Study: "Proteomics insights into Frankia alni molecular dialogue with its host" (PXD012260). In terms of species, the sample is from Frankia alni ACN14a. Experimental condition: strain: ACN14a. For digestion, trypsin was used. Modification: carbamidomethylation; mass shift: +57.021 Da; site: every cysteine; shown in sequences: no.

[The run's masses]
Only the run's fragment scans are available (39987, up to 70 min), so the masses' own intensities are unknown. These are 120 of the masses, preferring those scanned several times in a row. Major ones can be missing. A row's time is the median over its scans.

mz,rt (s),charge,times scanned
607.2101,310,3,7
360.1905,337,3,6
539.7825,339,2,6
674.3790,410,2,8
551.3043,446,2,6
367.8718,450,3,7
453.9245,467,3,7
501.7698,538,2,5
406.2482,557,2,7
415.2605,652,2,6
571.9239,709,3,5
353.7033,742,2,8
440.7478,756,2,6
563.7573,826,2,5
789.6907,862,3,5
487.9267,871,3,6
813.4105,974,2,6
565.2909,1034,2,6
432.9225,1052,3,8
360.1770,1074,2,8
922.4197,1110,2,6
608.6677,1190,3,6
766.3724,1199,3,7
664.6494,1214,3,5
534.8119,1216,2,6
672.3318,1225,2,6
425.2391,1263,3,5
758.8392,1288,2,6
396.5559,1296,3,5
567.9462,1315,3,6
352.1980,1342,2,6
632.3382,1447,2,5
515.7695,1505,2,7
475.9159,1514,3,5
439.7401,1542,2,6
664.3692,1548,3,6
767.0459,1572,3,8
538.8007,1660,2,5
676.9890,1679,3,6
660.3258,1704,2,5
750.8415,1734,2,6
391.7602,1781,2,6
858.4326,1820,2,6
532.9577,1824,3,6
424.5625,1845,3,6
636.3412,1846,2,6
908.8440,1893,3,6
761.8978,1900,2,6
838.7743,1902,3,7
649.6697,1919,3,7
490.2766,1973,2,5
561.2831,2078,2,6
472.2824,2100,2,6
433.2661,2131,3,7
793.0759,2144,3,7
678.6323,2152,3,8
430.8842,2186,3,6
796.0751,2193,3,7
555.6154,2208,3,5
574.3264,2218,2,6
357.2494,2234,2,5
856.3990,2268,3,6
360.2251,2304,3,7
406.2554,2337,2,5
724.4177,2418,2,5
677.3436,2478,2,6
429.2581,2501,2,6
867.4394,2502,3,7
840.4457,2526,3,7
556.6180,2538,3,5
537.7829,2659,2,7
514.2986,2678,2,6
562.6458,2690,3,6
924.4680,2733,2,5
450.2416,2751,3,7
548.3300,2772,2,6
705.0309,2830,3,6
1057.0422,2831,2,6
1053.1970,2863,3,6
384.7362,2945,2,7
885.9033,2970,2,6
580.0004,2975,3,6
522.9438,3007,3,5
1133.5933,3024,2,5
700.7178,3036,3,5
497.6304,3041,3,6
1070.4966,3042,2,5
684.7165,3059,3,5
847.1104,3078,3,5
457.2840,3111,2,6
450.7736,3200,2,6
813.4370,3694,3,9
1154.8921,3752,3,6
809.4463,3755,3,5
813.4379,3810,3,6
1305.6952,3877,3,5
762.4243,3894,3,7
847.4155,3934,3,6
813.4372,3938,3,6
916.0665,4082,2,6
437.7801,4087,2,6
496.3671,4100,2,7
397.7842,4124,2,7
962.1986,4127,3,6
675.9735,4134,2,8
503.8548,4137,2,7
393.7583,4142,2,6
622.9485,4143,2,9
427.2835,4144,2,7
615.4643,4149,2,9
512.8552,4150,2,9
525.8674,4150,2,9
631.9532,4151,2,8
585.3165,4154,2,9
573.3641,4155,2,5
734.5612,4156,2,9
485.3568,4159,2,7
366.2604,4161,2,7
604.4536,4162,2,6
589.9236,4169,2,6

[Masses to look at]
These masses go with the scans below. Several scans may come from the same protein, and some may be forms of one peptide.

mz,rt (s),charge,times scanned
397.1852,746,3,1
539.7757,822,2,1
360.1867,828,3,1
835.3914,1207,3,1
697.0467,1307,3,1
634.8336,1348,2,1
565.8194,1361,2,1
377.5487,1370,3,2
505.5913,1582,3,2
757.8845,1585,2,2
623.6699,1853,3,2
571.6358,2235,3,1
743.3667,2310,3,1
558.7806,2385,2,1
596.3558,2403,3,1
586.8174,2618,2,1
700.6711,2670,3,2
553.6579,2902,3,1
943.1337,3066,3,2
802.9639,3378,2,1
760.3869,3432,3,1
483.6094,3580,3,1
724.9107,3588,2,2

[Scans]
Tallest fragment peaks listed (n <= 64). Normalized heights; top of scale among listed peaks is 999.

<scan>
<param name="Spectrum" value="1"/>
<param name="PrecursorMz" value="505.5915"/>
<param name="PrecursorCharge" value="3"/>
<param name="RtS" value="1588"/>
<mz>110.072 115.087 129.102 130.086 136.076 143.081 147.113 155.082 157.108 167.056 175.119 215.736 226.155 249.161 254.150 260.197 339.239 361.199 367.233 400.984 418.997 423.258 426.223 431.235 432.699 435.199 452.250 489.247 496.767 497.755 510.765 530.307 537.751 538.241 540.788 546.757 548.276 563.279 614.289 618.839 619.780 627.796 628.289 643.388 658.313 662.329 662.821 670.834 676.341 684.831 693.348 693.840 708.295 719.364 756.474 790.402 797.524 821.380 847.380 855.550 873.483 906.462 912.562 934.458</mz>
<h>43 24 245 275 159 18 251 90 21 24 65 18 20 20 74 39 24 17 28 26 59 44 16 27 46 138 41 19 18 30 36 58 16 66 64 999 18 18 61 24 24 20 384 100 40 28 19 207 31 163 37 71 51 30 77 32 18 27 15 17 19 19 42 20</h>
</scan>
ID: RYDTGDRIDYLK 99%
Source protein: UTP--glucose-1-phosphate uridylyltransferase (galU, Q0RC10)
Peak annotations:
129.102  y1-H2O
130.086  y1-NH3
136.076  Imm-Y
147.113  y1
260.197  y2
423.258  y3
432.699  b7²⁺
435.199  b3
489.247  b8²⁺
537.751  b9-H2O²⁺
538.241  b9-NH3²⁺
540.788  y9²⁺
546.757  b9²⁺
619.780  b10-NH3²⁺
628.289  b10²⁺
670.834  y11-H2O²⁺
684.831  b11²⁺
708.295  b6

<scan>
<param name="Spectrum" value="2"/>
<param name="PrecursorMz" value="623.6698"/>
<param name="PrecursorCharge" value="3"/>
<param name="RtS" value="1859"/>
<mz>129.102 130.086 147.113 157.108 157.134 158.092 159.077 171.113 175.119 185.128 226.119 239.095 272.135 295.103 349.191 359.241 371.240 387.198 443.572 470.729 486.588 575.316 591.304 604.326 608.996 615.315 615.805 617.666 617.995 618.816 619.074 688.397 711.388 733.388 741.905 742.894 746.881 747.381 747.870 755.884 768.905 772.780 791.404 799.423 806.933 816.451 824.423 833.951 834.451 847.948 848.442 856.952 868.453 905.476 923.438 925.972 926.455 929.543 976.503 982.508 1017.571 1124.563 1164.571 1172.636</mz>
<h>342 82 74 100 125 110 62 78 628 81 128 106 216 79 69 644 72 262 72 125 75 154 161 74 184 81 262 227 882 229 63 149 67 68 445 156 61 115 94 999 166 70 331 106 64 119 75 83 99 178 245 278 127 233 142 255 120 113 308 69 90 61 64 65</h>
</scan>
ID: RTEPGRGGEIQITDALR 99%
Source protein: UTP--glucose-1-phosphate uridylyltransferase (galU, Q0RC10)
Peak annotations:
157.108  y1-H2O
157.134  int. AL-CO
158.092  y1-NH3
175.119  y1
185.128  int. AL
349.191  b6²⁺
359.241  y3
387.198  b3
470.729  b9²⁺
575.316  y5
591.304  b11²⁺
617.666  precursor-H2O³⁺
617.995  precursor-NH3³⁺
688.397  y6
733.388  y14-NH3²⁺
741.905  y14²⁺
746.881  b14-H2O²⁺
755.884  b14²⁺
791.404  b15²⁺
799.423  y7-NH3
816.451  y7
847.948  b16²⁺
848.442  y16-NH3²⁺
856.952  y16²⁺
923.438  b9-NH3
929.543  y8
1164.571  b11-NH3
1172.636  y11

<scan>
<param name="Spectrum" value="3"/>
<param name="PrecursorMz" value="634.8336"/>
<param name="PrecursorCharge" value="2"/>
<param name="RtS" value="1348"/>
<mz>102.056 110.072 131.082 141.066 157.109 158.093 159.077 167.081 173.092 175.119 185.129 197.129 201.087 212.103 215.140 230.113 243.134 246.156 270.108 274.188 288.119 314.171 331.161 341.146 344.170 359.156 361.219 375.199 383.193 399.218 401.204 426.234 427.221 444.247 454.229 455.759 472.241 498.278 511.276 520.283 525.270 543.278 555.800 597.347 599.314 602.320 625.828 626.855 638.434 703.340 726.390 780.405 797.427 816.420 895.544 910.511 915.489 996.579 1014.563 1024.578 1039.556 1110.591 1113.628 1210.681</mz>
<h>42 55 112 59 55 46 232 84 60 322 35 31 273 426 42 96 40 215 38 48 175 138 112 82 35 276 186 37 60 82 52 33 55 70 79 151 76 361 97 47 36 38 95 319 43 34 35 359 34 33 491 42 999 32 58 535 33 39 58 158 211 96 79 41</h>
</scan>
ID: ASAELAEVHSVR 99%
Source protein: UTP--glucose-1-phosphate uridylyltransferase (galU, Q0RC10)
Peak annotations:
102.056  Imm-E
110.072  Imm-H
131.082  a2
141.066  b2-H2O
157.109  y1-H2O
158.093  y1-NH3
159.077  b2
173.092  int. AE-CO
175.119  y1
185.129  int. LA
201.087  int. AE
212.103  b3-H2O
215.140  int. EL-CO
230.113  b3
243.134  int. EL
270.108  int. SAE-H2O
274.188  y2
288.119  int. SAE
314.171  int. AEL
331.161  a4
341.146  b4-H2O
359.156  b4
361.219  y3
399.218  y7²⁺
401.204  int. SAEL
444.247  a5
454.229  b5-H2O
455.759  y8²⁺
472.241  b5
498.278  y4
511.276  y9-H2O²⁺
520.283  y9²⁺
525.270  b6-H2O
543.278  b6
555.800  y10²⁺
597.347  y5
599.314  y11²⁺
625.828  precursor-H2O²⁺
726.390  y6
780.405  y7-NH3
797.427  y7
910.511  y8
1039.556  y9
1110.591  y10
Likely also present: RVVVLAQEEAR/2 at m/z 635.37, with y2 246.156, y3 375.199, b6 638.434, y6 703.340, y7 816.420, y8 915.489, y9 1014.563, b9 1024.578, y10 1113.628

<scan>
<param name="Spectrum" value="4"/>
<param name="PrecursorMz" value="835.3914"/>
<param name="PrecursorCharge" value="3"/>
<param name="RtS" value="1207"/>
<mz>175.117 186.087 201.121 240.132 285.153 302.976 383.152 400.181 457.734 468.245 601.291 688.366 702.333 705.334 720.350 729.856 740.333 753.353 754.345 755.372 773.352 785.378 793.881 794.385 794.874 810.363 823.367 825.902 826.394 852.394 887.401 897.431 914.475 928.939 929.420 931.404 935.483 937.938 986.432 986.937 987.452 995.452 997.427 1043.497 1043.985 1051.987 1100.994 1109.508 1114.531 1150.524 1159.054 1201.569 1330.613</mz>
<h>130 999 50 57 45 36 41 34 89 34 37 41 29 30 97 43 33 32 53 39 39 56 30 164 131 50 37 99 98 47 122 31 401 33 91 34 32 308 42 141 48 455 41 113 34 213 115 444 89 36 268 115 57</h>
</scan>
ID: GQVDLDTADEKESAEPEREQQK as its M+2 isotope 99%
Source protein: Chaperone protein HtpG (htpG, Q0RIP0)
Peak annotations:
186.087  b2
285.153  b3
383.152  b4-NH3
400.181  b4
457.734  y7²⁺
601.291  y10²⁺
688.366  y5
729.856  y12²⁺
785.378  y13-H2O²⁺
794.385  y13²⁺
887.401  y15²⁺
897.431  y7-NH3
914.475  y7
928.939  y16-H2O²⁺
929.420  y16-NH3²⁺
937.938  y16²⁺
986.432  y17-H2O²⁺
986.937  y17-NH3²⁺
995.452  y17²⁺
1043.497  y8
1051.987  y18²⁺
1100.994  y19-NH3²⁺
1109.508  y19²⁺
1114.531  y9
1150.524  y20-NH3²⁺
1159.054  y20²⁺
1201.569  y10
1330.613  y11

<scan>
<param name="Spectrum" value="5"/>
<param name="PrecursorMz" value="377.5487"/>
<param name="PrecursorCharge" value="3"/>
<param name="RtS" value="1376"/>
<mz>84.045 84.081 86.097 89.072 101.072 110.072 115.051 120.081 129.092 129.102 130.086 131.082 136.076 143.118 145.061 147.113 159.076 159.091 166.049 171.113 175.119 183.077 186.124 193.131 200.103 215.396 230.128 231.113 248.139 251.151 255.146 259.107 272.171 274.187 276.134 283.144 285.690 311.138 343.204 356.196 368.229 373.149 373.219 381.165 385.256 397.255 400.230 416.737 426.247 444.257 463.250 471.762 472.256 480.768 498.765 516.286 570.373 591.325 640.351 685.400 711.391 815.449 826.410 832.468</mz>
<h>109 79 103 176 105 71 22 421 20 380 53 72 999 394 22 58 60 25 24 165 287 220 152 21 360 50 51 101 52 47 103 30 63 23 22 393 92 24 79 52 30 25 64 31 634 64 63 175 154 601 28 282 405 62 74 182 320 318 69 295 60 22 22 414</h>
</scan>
ID: VAQFDGKPLR 99%
Source protein: Chaperone protein HtpG (htpG, Q0RIP0)
Peak annotations:
84.045  Imm-Q-NH3
84.081  Imm-K-NH3
86.097  Imm-L/I
101.072  Imm-Q
120.081  Imm-F
143.118  a2
171.113  b2
175.119  y1
186.124  int. GK
193.131  y3²⁺
200.103  int. AQ
248.139  int. QF-CO
276.134  int. QF
285.690  y5²⁺
343.204  y6²⁺
368.229  y3-NH3
385.256  y3
416.737  y7²⁺
471.762  y8-H2O²⁺
472.256  y8-NH3²⁺
480.768  y8²⁺
516.286  y9²⁺
570.373  y5
685.400  y6
815.449  y7-NH3
826.410  b8-NH3
832.468  y7

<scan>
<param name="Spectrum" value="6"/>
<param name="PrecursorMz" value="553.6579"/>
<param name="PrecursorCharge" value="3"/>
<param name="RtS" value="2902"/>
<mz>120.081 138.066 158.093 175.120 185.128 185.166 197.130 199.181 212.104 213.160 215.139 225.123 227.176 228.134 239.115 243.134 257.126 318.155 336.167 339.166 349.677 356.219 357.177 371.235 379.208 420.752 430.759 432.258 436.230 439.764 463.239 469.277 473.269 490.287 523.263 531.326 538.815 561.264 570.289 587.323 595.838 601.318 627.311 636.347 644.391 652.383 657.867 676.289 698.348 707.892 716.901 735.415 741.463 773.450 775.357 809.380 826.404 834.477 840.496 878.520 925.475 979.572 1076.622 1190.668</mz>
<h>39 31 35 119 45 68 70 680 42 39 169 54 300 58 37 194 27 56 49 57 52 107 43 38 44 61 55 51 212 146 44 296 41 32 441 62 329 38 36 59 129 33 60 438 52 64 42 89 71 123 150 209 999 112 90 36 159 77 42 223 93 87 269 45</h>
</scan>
ID: ILELNPTHPLVSGLR 99%
Source protein: Chaperone protein HtpG (htpG, Q0RIP0)
Peak annotations:
158.093  y1-NH3
175.120  y1
185.166  int. LV-CO
199.181  a2
212.104  int. NP
213.160  int. LV
215.139  int. LE-CO
225.123  int. LE-H2O
227.176  b2
228.134  int. LN
239.115  int. TH
243.134  int. LE
318.155  int. PTH-H2O
336.167  int. PTH
339.166  int. ELN-H2O
356.219  b3
357.177  int. ELN
371.235  y7²⁺
430.759  y8-H2O²⁺
432.258  y4
439.764  y8²⁺
490.287  y9²⁺
531.326  y5
538.815  y10²⁺
587.323  y11-NH3²⁺
595.838  y11²⁺
652.383  y12²⁺
707.892  y13-H2O²⁺
716.901  y13²⁺
741.463  y7
773.450  y14²⁺
878.520  y8
979.572  y9
1076.622  y10
1190.668  y11

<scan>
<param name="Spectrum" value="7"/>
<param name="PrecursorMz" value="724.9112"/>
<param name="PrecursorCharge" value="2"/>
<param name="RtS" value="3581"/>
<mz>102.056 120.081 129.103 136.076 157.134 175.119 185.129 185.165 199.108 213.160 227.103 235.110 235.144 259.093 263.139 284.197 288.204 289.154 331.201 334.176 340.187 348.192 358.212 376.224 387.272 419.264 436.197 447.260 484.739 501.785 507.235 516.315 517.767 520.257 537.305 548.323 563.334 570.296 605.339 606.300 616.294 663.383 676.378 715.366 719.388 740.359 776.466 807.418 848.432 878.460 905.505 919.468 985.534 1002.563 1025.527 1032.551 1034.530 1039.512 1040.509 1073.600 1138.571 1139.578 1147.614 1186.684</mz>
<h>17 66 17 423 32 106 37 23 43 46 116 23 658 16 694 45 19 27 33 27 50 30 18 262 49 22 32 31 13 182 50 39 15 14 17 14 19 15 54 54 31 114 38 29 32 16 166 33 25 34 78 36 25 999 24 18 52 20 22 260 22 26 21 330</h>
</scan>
ID: YVLAPEIFEVLR 99%
Source protein: UTP--glucose-1-phosphate uridylyltransferase (galU, Q0RC10)
Peak annotations:
102.056  Imm-E
120.081  Imm-F
136.076  Imm-Y
157.134  int. LA-CO
175.119  y1
185.129  int. LA
185.165  int. VL-CO
199.108  int. PE-CO
213.160  int. VL
227.103  int. PE
235.144  a2
263.139  b2
284.197  int. VLA
288.204  y2
340.187  int. PEI
358.212  b3-H2O
376.224  b3
387.272  y3
419.264  a4
447.260  b4
501.785  y8²⁺
516.315  y4
537.305  y9²⁺
616.294  int. PEIFE
663.383  y5
715.366  int. PEIFEV
776.466  y6
905.505  y7
985.534  y8-NH3
1002.563  y8
1073.600  y9
1186.684  y10
Likely also present: KEDAGPAALDAVLAELVATCR/3 at m/z 724.05, with y3 436.197, y4 507.235, y5 606.300, y6 719.388, b8 740.359, y7 848.432, y8 919.468, y9 1032.551, b11 1039.512, b12 1138.571

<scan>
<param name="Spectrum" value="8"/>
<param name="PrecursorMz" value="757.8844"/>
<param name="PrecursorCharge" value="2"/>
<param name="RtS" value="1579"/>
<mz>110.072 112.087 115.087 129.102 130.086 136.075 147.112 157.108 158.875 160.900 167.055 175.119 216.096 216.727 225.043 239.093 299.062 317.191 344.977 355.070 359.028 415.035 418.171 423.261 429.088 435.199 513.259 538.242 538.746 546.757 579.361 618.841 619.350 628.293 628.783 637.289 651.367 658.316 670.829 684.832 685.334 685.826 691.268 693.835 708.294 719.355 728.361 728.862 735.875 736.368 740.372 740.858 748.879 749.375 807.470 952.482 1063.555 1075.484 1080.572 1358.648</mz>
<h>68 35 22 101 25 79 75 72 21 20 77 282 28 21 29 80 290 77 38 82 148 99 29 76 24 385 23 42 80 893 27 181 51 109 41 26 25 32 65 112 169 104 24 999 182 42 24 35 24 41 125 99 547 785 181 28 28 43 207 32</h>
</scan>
Same neutral mass as scan 1, in a different charge state and at about the same time. The peaks in common include that scan's b3, b6, b9²⁺, b10²⁺, b11²⁺, y1 and y3.
ID: RYDTGDRIDYLK 99%
Source protein: UTP--glucose-1-phosphate uridylyltransferase (galU, Q0RC10)
Peak annotations:
112.087  Imm-R-NH3
129.102  y1-H2O
130.086  y1-NH3
136.075  Imm-Y
147.112  y1
418.171  b3-NH3
423.261  y3
435.199  b3
538.242  b9-NH3²⁺
546.757  b9²⁺
628.293  b10²⁺
651.367  y5
670.829  y11-H2O²⁺
684.832  b11²⁺
685.334  b11²⁺ iso1
691.268  b6-NH3
708.294  b6
748.879  precursor-H2O²⁺
749.375  precursor-NH3²⁺
807.470  y6
1063.555  y9-NH3
1075.484  b9-NH3
1080.572  y9
1358.648  y11

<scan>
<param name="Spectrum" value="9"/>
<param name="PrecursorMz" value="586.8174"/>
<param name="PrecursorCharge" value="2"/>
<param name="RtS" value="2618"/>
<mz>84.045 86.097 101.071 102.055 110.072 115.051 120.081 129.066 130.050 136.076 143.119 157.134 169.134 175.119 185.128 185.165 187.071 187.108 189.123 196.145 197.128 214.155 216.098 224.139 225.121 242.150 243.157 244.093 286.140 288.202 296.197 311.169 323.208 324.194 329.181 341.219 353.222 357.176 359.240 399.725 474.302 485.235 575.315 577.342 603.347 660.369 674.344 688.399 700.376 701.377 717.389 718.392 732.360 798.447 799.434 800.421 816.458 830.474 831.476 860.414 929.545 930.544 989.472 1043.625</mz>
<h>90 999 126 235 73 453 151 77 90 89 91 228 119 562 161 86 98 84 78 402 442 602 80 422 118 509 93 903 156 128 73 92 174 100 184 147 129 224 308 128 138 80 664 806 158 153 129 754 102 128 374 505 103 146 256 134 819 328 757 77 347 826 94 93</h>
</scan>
Against scan 2, the neutral mass is about 696.37 Da lighter. Recurring here: that scan's y1, y3, y5, y6, y7 and y8.
ID: GGEIQITDALR 99%
Source protein: UTP--glucose-1-phosphate uridylyltransferase (galU, Q0RC10)
Peak annotations:
84.045  Imm-E-H2O
86.097  Imm-L/I
101.071  Imm-Q
102.055  Imm-E
115.051  b2
175.119  y1
216.098  a3
244.093  b3
288.202  y2
329.181  a4
357.176  b4
359.240  y3
399.725  y7-H2O²⁺
485.235  b5
575.315  y5
688.399  y6
798.447  y7-H2O
799.434  y7-NH3
816.458  y7
929.545  y8
Likely also present: QLVLNESVIR/2 at m/z 585.85, with b2 242.150, b3 341.219, y4 474.302, y5 603.347, y6 717.389, y7 830.474

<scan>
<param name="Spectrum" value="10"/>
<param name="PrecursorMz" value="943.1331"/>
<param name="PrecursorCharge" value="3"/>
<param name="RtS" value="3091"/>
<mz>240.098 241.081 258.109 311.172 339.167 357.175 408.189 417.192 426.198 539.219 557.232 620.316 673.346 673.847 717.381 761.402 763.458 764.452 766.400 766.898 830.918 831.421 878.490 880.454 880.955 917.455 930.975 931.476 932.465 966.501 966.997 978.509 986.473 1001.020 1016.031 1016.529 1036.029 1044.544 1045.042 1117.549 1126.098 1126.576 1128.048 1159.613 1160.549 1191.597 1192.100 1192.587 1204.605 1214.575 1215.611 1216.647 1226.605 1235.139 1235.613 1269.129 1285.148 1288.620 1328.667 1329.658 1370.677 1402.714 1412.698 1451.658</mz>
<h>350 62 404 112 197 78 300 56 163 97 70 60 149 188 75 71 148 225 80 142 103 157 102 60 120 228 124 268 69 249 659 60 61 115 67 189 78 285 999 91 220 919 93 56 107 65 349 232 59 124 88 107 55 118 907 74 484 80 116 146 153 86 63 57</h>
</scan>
ID: EQVSMYGVATVESVPTGPDDRYGIVR as its M+2 isotope 99%
Source protein: UTP--glucose-1-phosphate uridylyltransferase (galU, Q0RC10)
Peak annotations:
240.098  b2-H2O
241.081  b2-NH3
258.109  b2
339.167  b3-H2O
357.175  b3
426.198  b4-H2O
557.232  b5-H2O
673.346  y12²⁺
673.847  y12²⁺ iso1
763.458  y6
766.400  y14²⁺
766.898  y14²⁺ iso1
830.918  y15²⁺
831.421  y15²⁺ iso1
878.490  y7
880.454  y16²⁺
880.955  y16²⁺ iso1
930.975  y17²⁺
931.476  y17²⁺ iso1
966.501  y18²⁺
966.997  y18²⁺ iso1
1016.031  y19²⁺
1016.529  y19²⁺ iso1
1036.029  y20-NH3²⁺
1044.544  y20²⁺
1045.042  y20²⁺ iso1
1117.549  y21-NH3²⁺
1191.597  y22²⁺
1192.100  y22²⁺ iso1
1226.605  y23-NH3²⁺
1328.667  y12-NH3

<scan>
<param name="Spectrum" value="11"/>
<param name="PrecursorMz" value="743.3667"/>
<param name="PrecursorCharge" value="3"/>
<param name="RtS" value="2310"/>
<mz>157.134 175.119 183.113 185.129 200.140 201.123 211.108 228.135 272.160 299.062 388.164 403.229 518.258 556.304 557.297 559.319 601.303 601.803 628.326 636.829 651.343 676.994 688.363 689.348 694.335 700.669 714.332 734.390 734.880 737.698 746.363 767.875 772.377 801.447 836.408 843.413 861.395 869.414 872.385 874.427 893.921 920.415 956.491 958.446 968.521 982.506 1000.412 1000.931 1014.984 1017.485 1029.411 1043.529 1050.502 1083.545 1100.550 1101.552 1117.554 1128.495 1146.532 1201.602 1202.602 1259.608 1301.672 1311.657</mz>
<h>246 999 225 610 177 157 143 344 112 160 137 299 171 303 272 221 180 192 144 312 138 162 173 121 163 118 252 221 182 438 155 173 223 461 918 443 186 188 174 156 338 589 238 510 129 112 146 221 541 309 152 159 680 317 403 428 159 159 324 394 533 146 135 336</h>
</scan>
ID: KAIEDHFDREADIEAALER 99%
Source protein: UTP--glucose-1-phosphate uridylyltransferase (galU, Q0RC10)
Peak annotations:
175.119  y1
183.113  b2-NH3
200.140  b2
557.297  b5
559.319  y5
636.829  y11²⁺
676.994  y17³⁺
688.363  y6
700.669  y18³⁺
714.332  b12²⁺
737.698  precursor-NH3³⁺
767.875  y13²⁺
801.447  y7
836.408  y14²⁺
893.921  y15²⁺
958.446  y16²⁺
1014.984  y17²⁺
1050.502  y18²⁺
Likely also present: IAVTGSIATDHLMR/2 at m/z 742.90, with b2 185.129, y4 556.304, y6 772.377, y7 843.413, y9 1043.529, y10 1100.550, y11 1201.602

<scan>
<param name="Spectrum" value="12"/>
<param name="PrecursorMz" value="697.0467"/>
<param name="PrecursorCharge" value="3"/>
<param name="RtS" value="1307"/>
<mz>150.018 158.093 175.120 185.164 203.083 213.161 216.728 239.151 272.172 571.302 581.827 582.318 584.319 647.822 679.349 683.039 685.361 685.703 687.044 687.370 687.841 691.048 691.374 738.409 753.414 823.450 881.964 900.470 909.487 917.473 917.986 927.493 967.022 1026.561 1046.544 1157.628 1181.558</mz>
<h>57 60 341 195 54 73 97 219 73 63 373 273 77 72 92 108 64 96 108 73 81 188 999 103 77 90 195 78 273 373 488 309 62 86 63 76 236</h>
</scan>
ID: VRASAELAEVHSVRQPSPR 99%
Source protein: UTP--glucose-1-phosphate uridylyltransferase (galU, Q0RC10)
Peak annotations:
158.093  y1-NH3
175.120  y1
239.151  b2-NH3
272.172  y2
581.827  y10²⁺
582.318  b11²⁺
584.319  y5
691.048  precursor-H2O³⁺
691.374  precursor-NH3³⁺
738.409  y13²⁺
753.414  b14²⁺
881.964  y16²⁺
909.487  b17²⁺
927.493  b9
1026.561  b10
1046.544  y9-NH3

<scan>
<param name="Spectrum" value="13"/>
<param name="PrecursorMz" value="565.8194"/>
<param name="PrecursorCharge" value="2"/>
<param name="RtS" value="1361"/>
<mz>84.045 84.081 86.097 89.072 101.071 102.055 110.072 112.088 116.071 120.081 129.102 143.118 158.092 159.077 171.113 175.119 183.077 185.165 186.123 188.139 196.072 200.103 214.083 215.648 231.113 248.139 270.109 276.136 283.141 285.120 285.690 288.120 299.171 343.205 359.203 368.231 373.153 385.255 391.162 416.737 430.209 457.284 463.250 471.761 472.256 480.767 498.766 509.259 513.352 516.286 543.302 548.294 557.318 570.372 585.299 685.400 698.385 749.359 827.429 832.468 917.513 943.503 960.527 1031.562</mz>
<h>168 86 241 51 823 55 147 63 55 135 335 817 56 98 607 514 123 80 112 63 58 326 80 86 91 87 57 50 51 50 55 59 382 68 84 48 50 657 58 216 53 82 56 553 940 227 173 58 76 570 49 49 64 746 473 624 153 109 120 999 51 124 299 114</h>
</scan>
The same neutral mass as scan 5, in a different charge state and at about the same time. The peaks in common include that scan's y5, y5²⁺, y6, y6²⁺, y7, y7²⁺, y8²⁺ and y9²⁺.
ID: VAQFDGKPLR 99%
Source protein: Chaperone protein HtpG (htpG, Q0RIP0)
Peak annotations:
84.045  Imm-Q-NH3
84.081  Imm-K-NH3
86.097  Imm-L/I
101.071  Imm-Q
112.088  Imm-R-NH3
120.081  Imm-F
143.118  a2
158.092  y1-NH3
171.113  b2
175.119  y1
186.123  int. GK
200.103  int. AQ
248.139  int. QF-CO
276.136  int. QF
285.690  y5²⁺
299.171  b3
343.205  y6²⁺
368.231  y3-NH3
385.255  y3
391.162  int. QFD
416.737  y7²⁺
471.761  y8-H2O²⁺
472.256  y8-NH3²⁺
480.767  y8²⁺
513.352  y4
516.286  y9²⁺
570.372  y5
685.400  y6
832.468  y7
943.503  y8-NH3
960.527  y8
1031.562  y9

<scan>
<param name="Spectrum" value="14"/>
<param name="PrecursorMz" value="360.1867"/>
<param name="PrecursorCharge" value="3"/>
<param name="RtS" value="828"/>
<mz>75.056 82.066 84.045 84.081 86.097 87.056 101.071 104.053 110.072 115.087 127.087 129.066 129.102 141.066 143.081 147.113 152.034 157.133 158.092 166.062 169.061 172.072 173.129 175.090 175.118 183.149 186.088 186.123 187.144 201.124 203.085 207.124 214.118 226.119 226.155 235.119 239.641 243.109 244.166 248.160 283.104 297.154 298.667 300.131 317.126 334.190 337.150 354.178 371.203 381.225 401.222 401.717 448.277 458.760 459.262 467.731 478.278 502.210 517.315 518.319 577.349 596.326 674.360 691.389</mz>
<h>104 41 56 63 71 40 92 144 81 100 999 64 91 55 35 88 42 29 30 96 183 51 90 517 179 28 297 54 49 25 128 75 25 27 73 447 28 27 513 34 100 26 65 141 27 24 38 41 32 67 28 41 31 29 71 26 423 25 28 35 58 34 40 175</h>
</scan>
ID: AMGQNVPHPK 99%
Source protein: Chaperone protein HtpG (htpG, Q0RIP0)
Peak annotations:
84.045  Imm-Q-NH3
84.081  Imm-K-NH3
87.056  Imm-N
101.071  Imm-Q
104.053  Imm-M
110.072  Imm-H
129.102  y1-H2O
147.113  y1
175.090  a2
203.085  b2
226.155  y2-H2O
239.641  y4²⁺
244.166  y2
300.131  int. GQN
317.126  int. MGQ
334.190  int. VPH
381.225  y3
401.717  y7-NH3²⁺
478.278  y4
502.210  b5
577.349  y5
674.360  y6-NH3
691.389  y6

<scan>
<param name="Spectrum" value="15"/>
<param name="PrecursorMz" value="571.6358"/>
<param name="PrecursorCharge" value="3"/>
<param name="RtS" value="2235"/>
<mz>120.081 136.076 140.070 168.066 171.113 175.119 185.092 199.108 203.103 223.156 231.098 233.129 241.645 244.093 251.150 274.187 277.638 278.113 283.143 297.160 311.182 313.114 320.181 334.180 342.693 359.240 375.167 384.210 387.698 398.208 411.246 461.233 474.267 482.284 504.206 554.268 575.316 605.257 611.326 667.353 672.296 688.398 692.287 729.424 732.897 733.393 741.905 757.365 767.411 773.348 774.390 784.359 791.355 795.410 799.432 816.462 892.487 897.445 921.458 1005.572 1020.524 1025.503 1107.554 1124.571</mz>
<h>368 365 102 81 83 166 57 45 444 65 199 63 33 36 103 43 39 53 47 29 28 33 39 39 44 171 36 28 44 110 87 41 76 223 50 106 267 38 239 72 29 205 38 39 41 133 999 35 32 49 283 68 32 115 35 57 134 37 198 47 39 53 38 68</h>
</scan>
Compared with scan 2, the neutral mass is about 156.10 Da lighter. Shared peaks include that scan's y1, y3, y5, y6, y7 and y14²⁺. Moved by the same mass: that scan's b3 to 231.098 (b2 here).
ID: TEPGRGGEIQITDALR 99%
Source protein: UTP--glucose-1-phosphate uridylyltransferase (galU, Q0RC10)
Peak annotations:
175.119  y1
203.103  a2
231.098  b2
244.093  int. GGE
311.182  int. PGR
359.240  y3
474.267  y4
554.268  int. PGRGGE
575.316  y5
688.398  y6
732.897  y14-H2O²⁺
733.393  y14-NH3²⁺
741.905  y14²⁺
784.359  b8
799.432  y7-NH3
816.462  y7
897.445  b9
1025.503  b10
Likely also present: TPYNESVFYEAHVR/3 at m/z 571.27, with b2 199.108, y2 274.187, y3 411.246, y4 482.284, b5 605.257, y5 611.326, b6 692.287, y6 774.390, b7 791.355, y7 921.458, y8 1020.524, y9 1107.554

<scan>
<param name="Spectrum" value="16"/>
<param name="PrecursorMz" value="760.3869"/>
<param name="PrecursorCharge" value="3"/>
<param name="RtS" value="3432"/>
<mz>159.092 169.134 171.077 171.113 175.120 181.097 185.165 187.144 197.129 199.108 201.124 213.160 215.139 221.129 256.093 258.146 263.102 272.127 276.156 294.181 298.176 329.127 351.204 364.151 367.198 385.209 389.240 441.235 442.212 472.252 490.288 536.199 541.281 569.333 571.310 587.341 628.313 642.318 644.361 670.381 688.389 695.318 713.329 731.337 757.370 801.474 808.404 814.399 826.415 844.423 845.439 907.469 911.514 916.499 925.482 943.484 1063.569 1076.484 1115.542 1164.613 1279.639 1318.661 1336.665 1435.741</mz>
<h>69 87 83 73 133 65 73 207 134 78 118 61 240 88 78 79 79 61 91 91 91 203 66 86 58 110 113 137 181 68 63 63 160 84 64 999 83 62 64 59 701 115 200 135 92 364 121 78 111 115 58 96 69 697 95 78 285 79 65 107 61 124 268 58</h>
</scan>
ID: LTTSPACLVGDTFDITPTLEK 99%
Source protein: Chaperone protein HtpG (htpG, Q0RIP0)
Peak annotations:
171.113  int. TP-CO
181.097  int. TP-H2O
185.165  int. LV-CO
187.144  a2
197.129  b2-H2O
199.108  int. TP
213.160  int. LV
215.139  b2
258.146  y2-H2O
263.102  int. FD
272.127  int. VGD
276.156  y2
298.176  b3-H2O
329.127  int. PAC
364.151  int. DTF
385.209  b4-H2O
389.240  y3
441.235  int. PTLE
442.212  int. PACL
490.288  y4
541.281  int. PACLV
569.333  y5-H2O
571.310  b6
587.341  y5
670.381  y6-H2O
688.389  y6
713.329  b7-H2O
731.337  b7
801.474  y7
826.415  b8-H2O
844.423  b8
916.499  y8
925.482  b9-H2O
1063.569  y9
1115.542  b11
1164.613  y10
1279.639  y11
1318.661  y12-H2O
1336.665  y12
1435.741  y13

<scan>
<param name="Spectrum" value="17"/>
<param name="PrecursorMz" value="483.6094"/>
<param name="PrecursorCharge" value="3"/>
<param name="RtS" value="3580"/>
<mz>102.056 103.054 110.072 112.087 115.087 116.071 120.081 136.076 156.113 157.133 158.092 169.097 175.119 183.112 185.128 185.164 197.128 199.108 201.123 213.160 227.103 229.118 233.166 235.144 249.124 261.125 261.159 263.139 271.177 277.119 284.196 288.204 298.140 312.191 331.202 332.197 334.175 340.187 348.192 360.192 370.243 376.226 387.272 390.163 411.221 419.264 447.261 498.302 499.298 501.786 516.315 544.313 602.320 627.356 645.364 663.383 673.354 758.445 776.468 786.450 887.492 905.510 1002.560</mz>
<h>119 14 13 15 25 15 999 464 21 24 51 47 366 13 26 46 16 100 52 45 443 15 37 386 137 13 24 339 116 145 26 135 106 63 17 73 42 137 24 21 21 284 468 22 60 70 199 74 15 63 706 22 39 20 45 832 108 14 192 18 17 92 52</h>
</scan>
The same neutral mass as scan 7, at another charge and at about the same time. Recurring here: scan 7's y2, y3, y4, y5, y6, y7, y8 and y8²⁺.
ID: YVLAPEIFEVLR 99%
Source protein: UTP--glucose-1-phosphate uridylyltransferase (galU, Q0RC10)
Peak annotations:
102.056  Imm-E
112.087  Imm-R-NH3
120.081  Imm-F
136.076  Imm-Y
157.133  int. LA-CO
158.092  y1-NH3
169.097  int. AP
175.119  y1
185.128  int. LA
185.164  int. VL-CO
199.108  int. PE-CO
201.123  int. EV-CO
213.160  int. VL
227.103  int. PE
229.118  int. EV
233.166  int. IF-CO
235.144  a2
249.124  int. FE-CO
261.159  int. IF
263.139  b2
271.177  y2-NH3
277.119  int. FE
284.196  int. VLA
288.204  y2
298.140  int. APE
332.197  y5²⁺
340.187  int. PEI
370.243  y3-NH3
376.226  b3
387.272  y3
419.264  a4
447.261  b4
498.302  y4-H2O
501.786  y8²⁺
516.315  y4
544.313  b5
645.364  a6
663.383  y5
673.354  b6
776.468  y6
887.492  y7-H2O
905.510  y7
1002.560  y8

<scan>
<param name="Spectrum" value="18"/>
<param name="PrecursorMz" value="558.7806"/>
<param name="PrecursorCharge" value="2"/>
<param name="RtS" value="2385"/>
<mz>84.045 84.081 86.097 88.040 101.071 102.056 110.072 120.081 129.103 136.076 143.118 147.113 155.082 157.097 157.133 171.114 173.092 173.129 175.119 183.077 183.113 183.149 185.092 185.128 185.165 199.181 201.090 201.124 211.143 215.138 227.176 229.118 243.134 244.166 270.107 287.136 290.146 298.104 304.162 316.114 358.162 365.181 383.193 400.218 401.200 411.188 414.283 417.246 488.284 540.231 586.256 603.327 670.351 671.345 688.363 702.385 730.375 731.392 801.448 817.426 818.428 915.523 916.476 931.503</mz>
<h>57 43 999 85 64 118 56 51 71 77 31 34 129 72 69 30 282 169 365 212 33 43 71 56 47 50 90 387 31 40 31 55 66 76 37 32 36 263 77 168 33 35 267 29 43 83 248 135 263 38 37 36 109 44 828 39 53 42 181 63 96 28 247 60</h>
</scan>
Against scan 11, the neutral mass is about 1111.53 Da lighter. Shared peaks include scan 11's y1, y6 and y7.
ID: EADIEAALER 99%
Source protein: UTP--glucose-1-phosphate uridylyltransferase (galU, Q0RC10)
Peak annotations:
84.045  Imm-E-H2O
86.097  Imm-L/I
88.040  Imm-D
102.056  a1
157.133  int. AL-CO
173.092  a2
175.119  y1
183.077  b2-H2O
185.128  int. AL
201.090  b2
201.124  int. DI-CO
215.138  int. IE-CO
229.118  int. DI
243.134  int. IE
287.136  y2-NH3
298.104  b3-H2O
304.162  y2
316.114  b3
358.162  int. DIE
400.218  y3-NH3
411.188  b4-H2O
417.246  y3
488.284  y4
540.231  b5-H2O
670.351  y6-H2O
688.363  y6
801.448  y7
916.476  y8

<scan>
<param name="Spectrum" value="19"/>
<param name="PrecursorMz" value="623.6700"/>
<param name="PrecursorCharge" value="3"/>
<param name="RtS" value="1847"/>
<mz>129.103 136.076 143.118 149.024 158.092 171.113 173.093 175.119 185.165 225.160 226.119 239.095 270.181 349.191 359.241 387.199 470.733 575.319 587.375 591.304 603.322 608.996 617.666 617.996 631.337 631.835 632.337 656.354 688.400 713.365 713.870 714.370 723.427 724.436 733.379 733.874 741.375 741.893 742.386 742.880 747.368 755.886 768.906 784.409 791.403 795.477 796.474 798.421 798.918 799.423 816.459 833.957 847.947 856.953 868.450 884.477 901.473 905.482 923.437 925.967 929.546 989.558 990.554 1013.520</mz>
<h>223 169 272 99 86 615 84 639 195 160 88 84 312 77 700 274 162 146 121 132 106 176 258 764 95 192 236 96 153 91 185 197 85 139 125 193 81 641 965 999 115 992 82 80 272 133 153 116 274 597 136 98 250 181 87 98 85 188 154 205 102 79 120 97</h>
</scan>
The same precursor as scan 2 and at about the same time. The peaks in common include that scan's b16²⁺, y1, y3, y5, y6, y7, y8 and y16²⁺.
ID: RTEPGRGGEIQITDALR 99%
Source protein: UTP--glucose-1-phosphate uridylyltransferase (galU, Q0RC10)
Peak annotations:
158.092  y1-NH3
175.119  y1
349.191  b6²⁺
359.241  y3
387.199  b3
470.733  b9²⁺
575.319  y5
591.304  b11²⁺
617.666  precursor-H2O³⁺
617.996  precursor-NH3³⁺
656.354  y12-NH3²⁺
688.400  y6
747.368  b14-NH3²⁺
755.886  b14²⁺
791.403  b15²⁺
799.423  y7-NH3
816.459  y7
847.947  b16²⁺
856.953  y16²⁺
923.437  b9-NH3
929.546  y8

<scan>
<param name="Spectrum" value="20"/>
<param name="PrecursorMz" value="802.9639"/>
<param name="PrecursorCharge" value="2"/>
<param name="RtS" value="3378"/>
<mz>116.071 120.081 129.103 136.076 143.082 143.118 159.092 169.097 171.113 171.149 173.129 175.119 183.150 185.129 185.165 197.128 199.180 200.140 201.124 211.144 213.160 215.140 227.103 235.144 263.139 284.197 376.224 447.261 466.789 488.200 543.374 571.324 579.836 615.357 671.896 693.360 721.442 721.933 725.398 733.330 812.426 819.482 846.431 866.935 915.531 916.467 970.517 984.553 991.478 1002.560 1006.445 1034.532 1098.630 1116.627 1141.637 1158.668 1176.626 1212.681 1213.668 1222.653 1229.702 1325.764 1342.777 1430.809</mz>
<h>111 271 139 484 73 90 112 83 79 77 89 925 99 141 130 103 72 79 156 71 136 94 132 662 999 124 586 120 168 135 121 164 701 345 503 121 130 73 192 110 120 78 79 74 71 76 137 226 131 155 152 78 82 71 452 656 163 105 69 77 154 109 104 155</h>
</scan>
Compared with scan 7, the neutral mass is about 156.11 Da heavier. The peaks in common include scan 7's b2, b3, b4 and y1. Shifted by that mass, divided by the ion's charge: that scan's y3 to 543.374 (y4 here), y5 to 819.482 (y6 here), y8 to 1158.668 (y9 here), y8²⁺ to 579.836 (y9²⁺ here), y9 to 1229.702 (y10 here).
ID: YVLAPEIFEVLRR 99%
Source protein: UTP--glucose-1-phosphate uridylyltransferase (galU, Q0RC10)
Peak annotations:
120.081  Imm-F
136.076  Imm-Y
169.097  int. AP
175.119  y1
185.129  int. LA
185.165  int. VL-CO
213.160  int. VL
227.103  int. PE
235.144  a2
263.139  b2
284.197  int. VLA
376.224  b3
447.261  b4
466.789  y7²⁺
543.374  y4
571.324  y9-NH3²⁺
579.836  y9²⁺
615.357  y10²⁺
671.896  y11²⁺
819.482  y6
1141.637  y9-NH3
1158.668  y9
1212.681  y10-NH3
1229.702  y10
1325.764  y11-NH3
1342.777  y11
1430.809  b12

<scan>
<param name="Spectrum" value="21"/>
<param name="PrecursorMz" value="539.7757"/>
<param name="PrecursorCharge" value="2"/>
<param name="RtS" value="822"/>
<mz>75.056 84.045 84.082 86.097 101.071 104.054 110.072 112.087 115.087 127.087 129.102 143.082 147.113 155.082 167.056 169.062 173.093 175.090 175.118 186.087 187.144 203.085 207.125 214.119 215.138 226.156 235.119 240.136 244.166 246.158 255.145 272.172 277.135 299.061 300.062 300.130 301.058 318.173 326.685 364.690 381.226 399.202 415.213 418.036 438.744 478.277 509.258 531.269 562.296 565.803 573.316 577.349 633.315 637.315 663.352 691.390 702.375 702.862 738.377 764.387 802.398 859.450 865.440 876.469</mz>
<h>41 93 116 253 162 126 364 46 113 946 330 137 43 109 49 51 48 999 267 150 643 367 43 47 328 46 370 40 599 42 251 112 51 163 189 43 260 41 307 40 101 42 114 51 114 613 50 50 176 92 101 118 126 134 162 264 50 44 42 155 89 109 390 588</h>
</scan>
The same neutral mass as scan 14, at another charge and at about the same time. Shared peaks include scan 14's b2, y1, y2, y3, y4, y5 and y6.
ID: AMGQNVPHPK 99%
Source protein: Chaperone protein HtpG (htpG, Q0RIP0)
Peak annotations:
84.045  Imm-Q-NH3
84.082  Imm-K-NH3
101.071  Imm-Q
104.054  Imm-M
110.072  Imm-H
129.102  y1-H2O
147.113  y1
175.090  a2
203.085  b2
226.156  y2-H2O
244.166  y2
300.130  int. GQN
381.226  y3
399.202  int. GQNV
438.744  y8²⁺
478.277  y4
531.269  precursor-NH3²⁺
577.349  y5
691.390  y6
859.450  y8-NH3
876.469  y8

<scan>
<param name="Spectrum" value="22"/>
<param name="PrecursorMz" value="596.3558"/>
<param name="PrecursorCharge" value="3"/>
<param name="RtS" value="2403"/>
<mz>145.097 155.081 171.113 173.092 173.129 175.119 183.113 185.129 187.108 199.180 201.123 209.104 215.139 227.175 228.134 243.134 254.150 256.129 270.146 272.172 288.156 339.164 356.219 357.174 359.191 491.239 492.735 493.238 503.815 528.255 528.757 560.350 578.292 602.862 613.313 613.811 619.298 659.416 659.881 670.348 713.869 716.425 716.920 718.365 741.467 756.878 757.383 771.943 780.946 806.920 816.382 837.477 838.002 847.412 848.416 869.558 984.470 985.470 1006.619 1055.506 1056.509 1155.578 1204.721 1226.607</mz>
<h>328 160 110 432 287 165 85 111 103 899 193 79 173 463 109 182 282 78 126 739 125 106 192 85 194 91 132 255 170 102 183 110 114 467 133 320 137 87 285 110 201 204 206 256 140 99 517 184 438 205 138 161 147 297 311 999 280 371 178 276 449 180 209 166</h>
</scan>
Relative to scan 6, the neutral mass is about 128.09 Da heavier. Recurring here: scan 6's b2 and b3. Shifted by that mass, divided by the ion's charge: that scan's y4 to 560.350 (y5 here), y5 to 659.416 (y6 here), y7 to 869.558 (y8 here), y8 to 1006.619 (y9 here), y8²⁺ to 503.815 (y9²⁺ here).
ID: ILELNPTHPLVSGLRK 99%
Source protein: Chaperone protein HtpG (htpG, Q0RIP0)
Peak annotations:
199.180  a2
227.175  b2
339.164  int. ELN-H2O
356.219  b3
357.174  int. ELN
503.815  y9²⁺
560.350  y5
602.862  y11²⁺
659.416  y6
659.881  y12²⁺
716.425  y13²⁺
716.920  y13²⁺ iso1
771.943  y14-H2O²⁺
780.946  y14²⁺
837.477  y15²⁺
869.558  y8
1006.619  y9
1204.721  y11
Likely also present: ATVSSIAVAHEVQAMGGR/3 at m/z 595.31, with b2 173.092, y1 175.119, b4 359.191, y5 491.239, y6 619.298, y7 718.365, y8 847.412, y9 984.470, y10 1055.506

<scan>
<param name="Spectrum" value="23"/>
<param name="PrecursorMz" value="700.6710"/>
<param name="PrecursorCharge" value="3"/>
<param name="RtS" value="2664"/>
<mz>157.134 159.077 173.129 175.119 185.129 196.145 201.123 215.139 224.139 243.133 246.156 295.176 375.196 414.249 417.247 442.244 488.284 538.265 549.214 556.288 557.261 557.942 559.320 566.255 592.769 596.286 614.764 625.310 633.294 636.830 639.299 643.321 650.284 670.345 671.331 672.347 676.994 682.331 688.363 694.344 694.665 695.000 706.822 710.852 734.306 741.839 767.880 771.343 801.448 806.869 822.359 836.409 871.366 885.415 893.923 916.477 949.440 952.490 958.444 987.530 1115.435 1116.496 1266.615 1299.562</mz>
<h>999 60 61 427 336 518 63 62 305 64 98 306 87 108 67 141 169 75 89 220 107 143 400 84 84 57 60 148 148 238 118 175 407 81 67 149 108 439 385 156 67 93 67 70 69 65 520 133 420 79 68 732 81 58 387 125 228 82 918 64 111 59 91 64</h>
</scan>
Compared with scan 11, this peptide measures about 128.09 Da lighter. The peaks in common include scan 11's y6, y7, y11²⁺, y13²⁺, y14²⁺, y15²⁺, y16²⁺ and y17³⁺. Moved by the same mass, divided by the ion's charge: that scan's b12²⁺ to 650.284 (b11²⁺ here).
ID: AIEDHFDREADIEAALER 99%
Source protein: UTP--glucose-1-phosphate uridylyltransferase (galU, Q0RC10)
Peak annotations:
157.134  a2
175.119  y1
185.129  b2
215.139  int. IE-CO
243.133  int. IE
417.247  y3
488.284  y4
538.265  a5
559.320  y5
566.255  b5
592.769  b10²⁺
596.286  y15³⁺
636.830  y11²⁺
639.299  y16³⁺
650.284  b11²⁺
671.331  y6-NH3
676.994  y17³⁺
688.363  y6
694.344  y12²⁺
694.665  precursor-H2O³⁺
695.000  precursor-NH3³⁺
706.822  b12²⁺
767.880  y13²⁺
771.343  b13²⁺
801.448  y7
806.869  b14²⁺
836.409  y14²⁺
885.415  y15-NH3²⁺
893.923  y15²⁺
916.477  y8
949.440  y16-H2O²⁺
958.444  y16²⁺
1299.562  b11

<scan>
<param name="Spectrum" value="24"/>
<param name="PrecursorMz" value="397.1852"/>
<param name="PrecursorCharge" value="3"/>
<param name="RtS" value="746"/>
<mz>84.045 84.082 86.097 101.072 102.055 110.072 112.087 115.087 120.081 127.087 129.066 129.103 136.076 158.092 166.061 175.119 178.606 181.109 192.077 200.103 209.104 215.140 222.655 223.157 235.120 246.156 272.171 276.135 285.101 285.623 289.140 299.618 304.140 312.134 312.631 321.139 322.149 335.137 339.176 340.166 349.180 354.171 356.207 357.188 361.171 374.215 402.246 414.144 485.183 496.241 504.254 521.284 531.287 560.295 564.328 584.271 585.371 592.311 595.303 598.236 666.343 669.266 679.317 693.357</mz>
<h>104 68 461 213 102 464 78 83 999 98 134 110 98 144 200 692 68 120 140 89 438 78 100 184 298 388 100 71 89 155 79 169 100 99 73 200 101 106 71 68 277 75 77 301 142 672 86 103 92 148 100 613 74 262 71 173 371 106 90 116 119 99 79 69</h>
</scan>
ID: SPHM[Oxidation]EAFQAR 99%
Source protein: Chaperone protein HtpG (htpG, Q0RIP0)
Peak annotations:
84.045  Imm-E-H2O
101.072  Imm-Q
102.055  Imm-E
110.072  Imm-H
112.087  Imm-R-NH3
120.081  Imm-F
158.092  y1-NH3
175.119  y1
200.103  int. QA
235.120  int. PH
246.156  y2
276.135  int. FQ
285.101  int. HM[Oxidation]
299.618  b5²⁺
304.140  b3-H2O
322.149  b3
335.137  b6²⁺
356.207  y3-H2O
357.188  y3-NH3
374.215  y3
414.144  int. HM[Oxidation]E
485.183  int. HM[Oxidation]EA
504.254  y4-NH3
521.284  y4
669.266  b6

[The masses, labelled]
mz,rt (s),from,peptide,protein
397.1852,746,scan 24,SPHM[Oxidation]EAFQAR,htpG
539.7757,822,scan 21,AMGQNVPHPK,htpG
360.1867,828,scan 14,AMGQNVPHPK,htpG
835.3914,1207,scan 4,GQVDLDTADEKESAEPEREQQK as its M+2 isotope,htpG
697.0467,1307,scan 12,VRASAELAEVHSVRQPSPR,galU
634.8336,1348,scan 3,ASAELAEVHSVR,galU
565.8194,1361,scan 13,VAQFDGKPLR,htpG
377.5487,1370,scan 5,VAQFDGKPLR,htpG
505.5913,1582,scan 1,RYDTGDRIDYLK,galU
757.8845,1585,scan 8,RYDTGDRIDYLK,galU
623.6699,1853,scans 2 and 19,RTEPGRGGEIQITDALR,galU
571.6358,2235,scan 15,TEPGRGGEIQITDALR,galU
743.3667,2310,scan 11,KAIEDHFDREADIEAALER,galU
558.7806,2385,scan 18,EADIEAALER,galU
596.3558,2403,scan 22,ILELNPTHPLVSGLRK,htpG
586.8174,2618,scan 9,GGEIQITDALR,galU
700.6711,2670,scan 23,AIEDHFDREADIEAALER,galU
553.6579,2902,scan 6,ILELNPTHPLVSGLR,htpG
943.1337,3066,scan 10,EQVSMYGVATVESVPTGPDDRYGIVR as its M+2 isotope,galU
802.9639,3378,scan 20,YVLAPEIFEVLRR,galU
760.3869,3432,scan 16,LTTSPACLVGDTFDITPTLEK,htpG
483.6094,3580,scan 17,YVLAPEIFEVLR,galU
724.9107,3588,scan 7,YVLAPEIFEVLR,galU

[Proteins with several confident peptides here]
- Scans 1, 2, 3, 7, 8, 9, 10, 11, 12, 15, 17, 18, 19, 20 and 23: 12 peptides of UTP--glucose-1-phosphate uridylyltransferase (galU, Q0RC10). These scans cover residues 61-79, 89-107, 164-189, 212-240 and 265-276 of its 310 residues.
- Scans 4, 5, 6, 13, 14, 16, 21, 22 and 24: 7 peptides of Chaperone protein HtpG (htpG, Q0RIP0). These scans cover residues 458-467, 486-495, 500-521, 548-568, 572-581 and 583-598 of its 647 residues.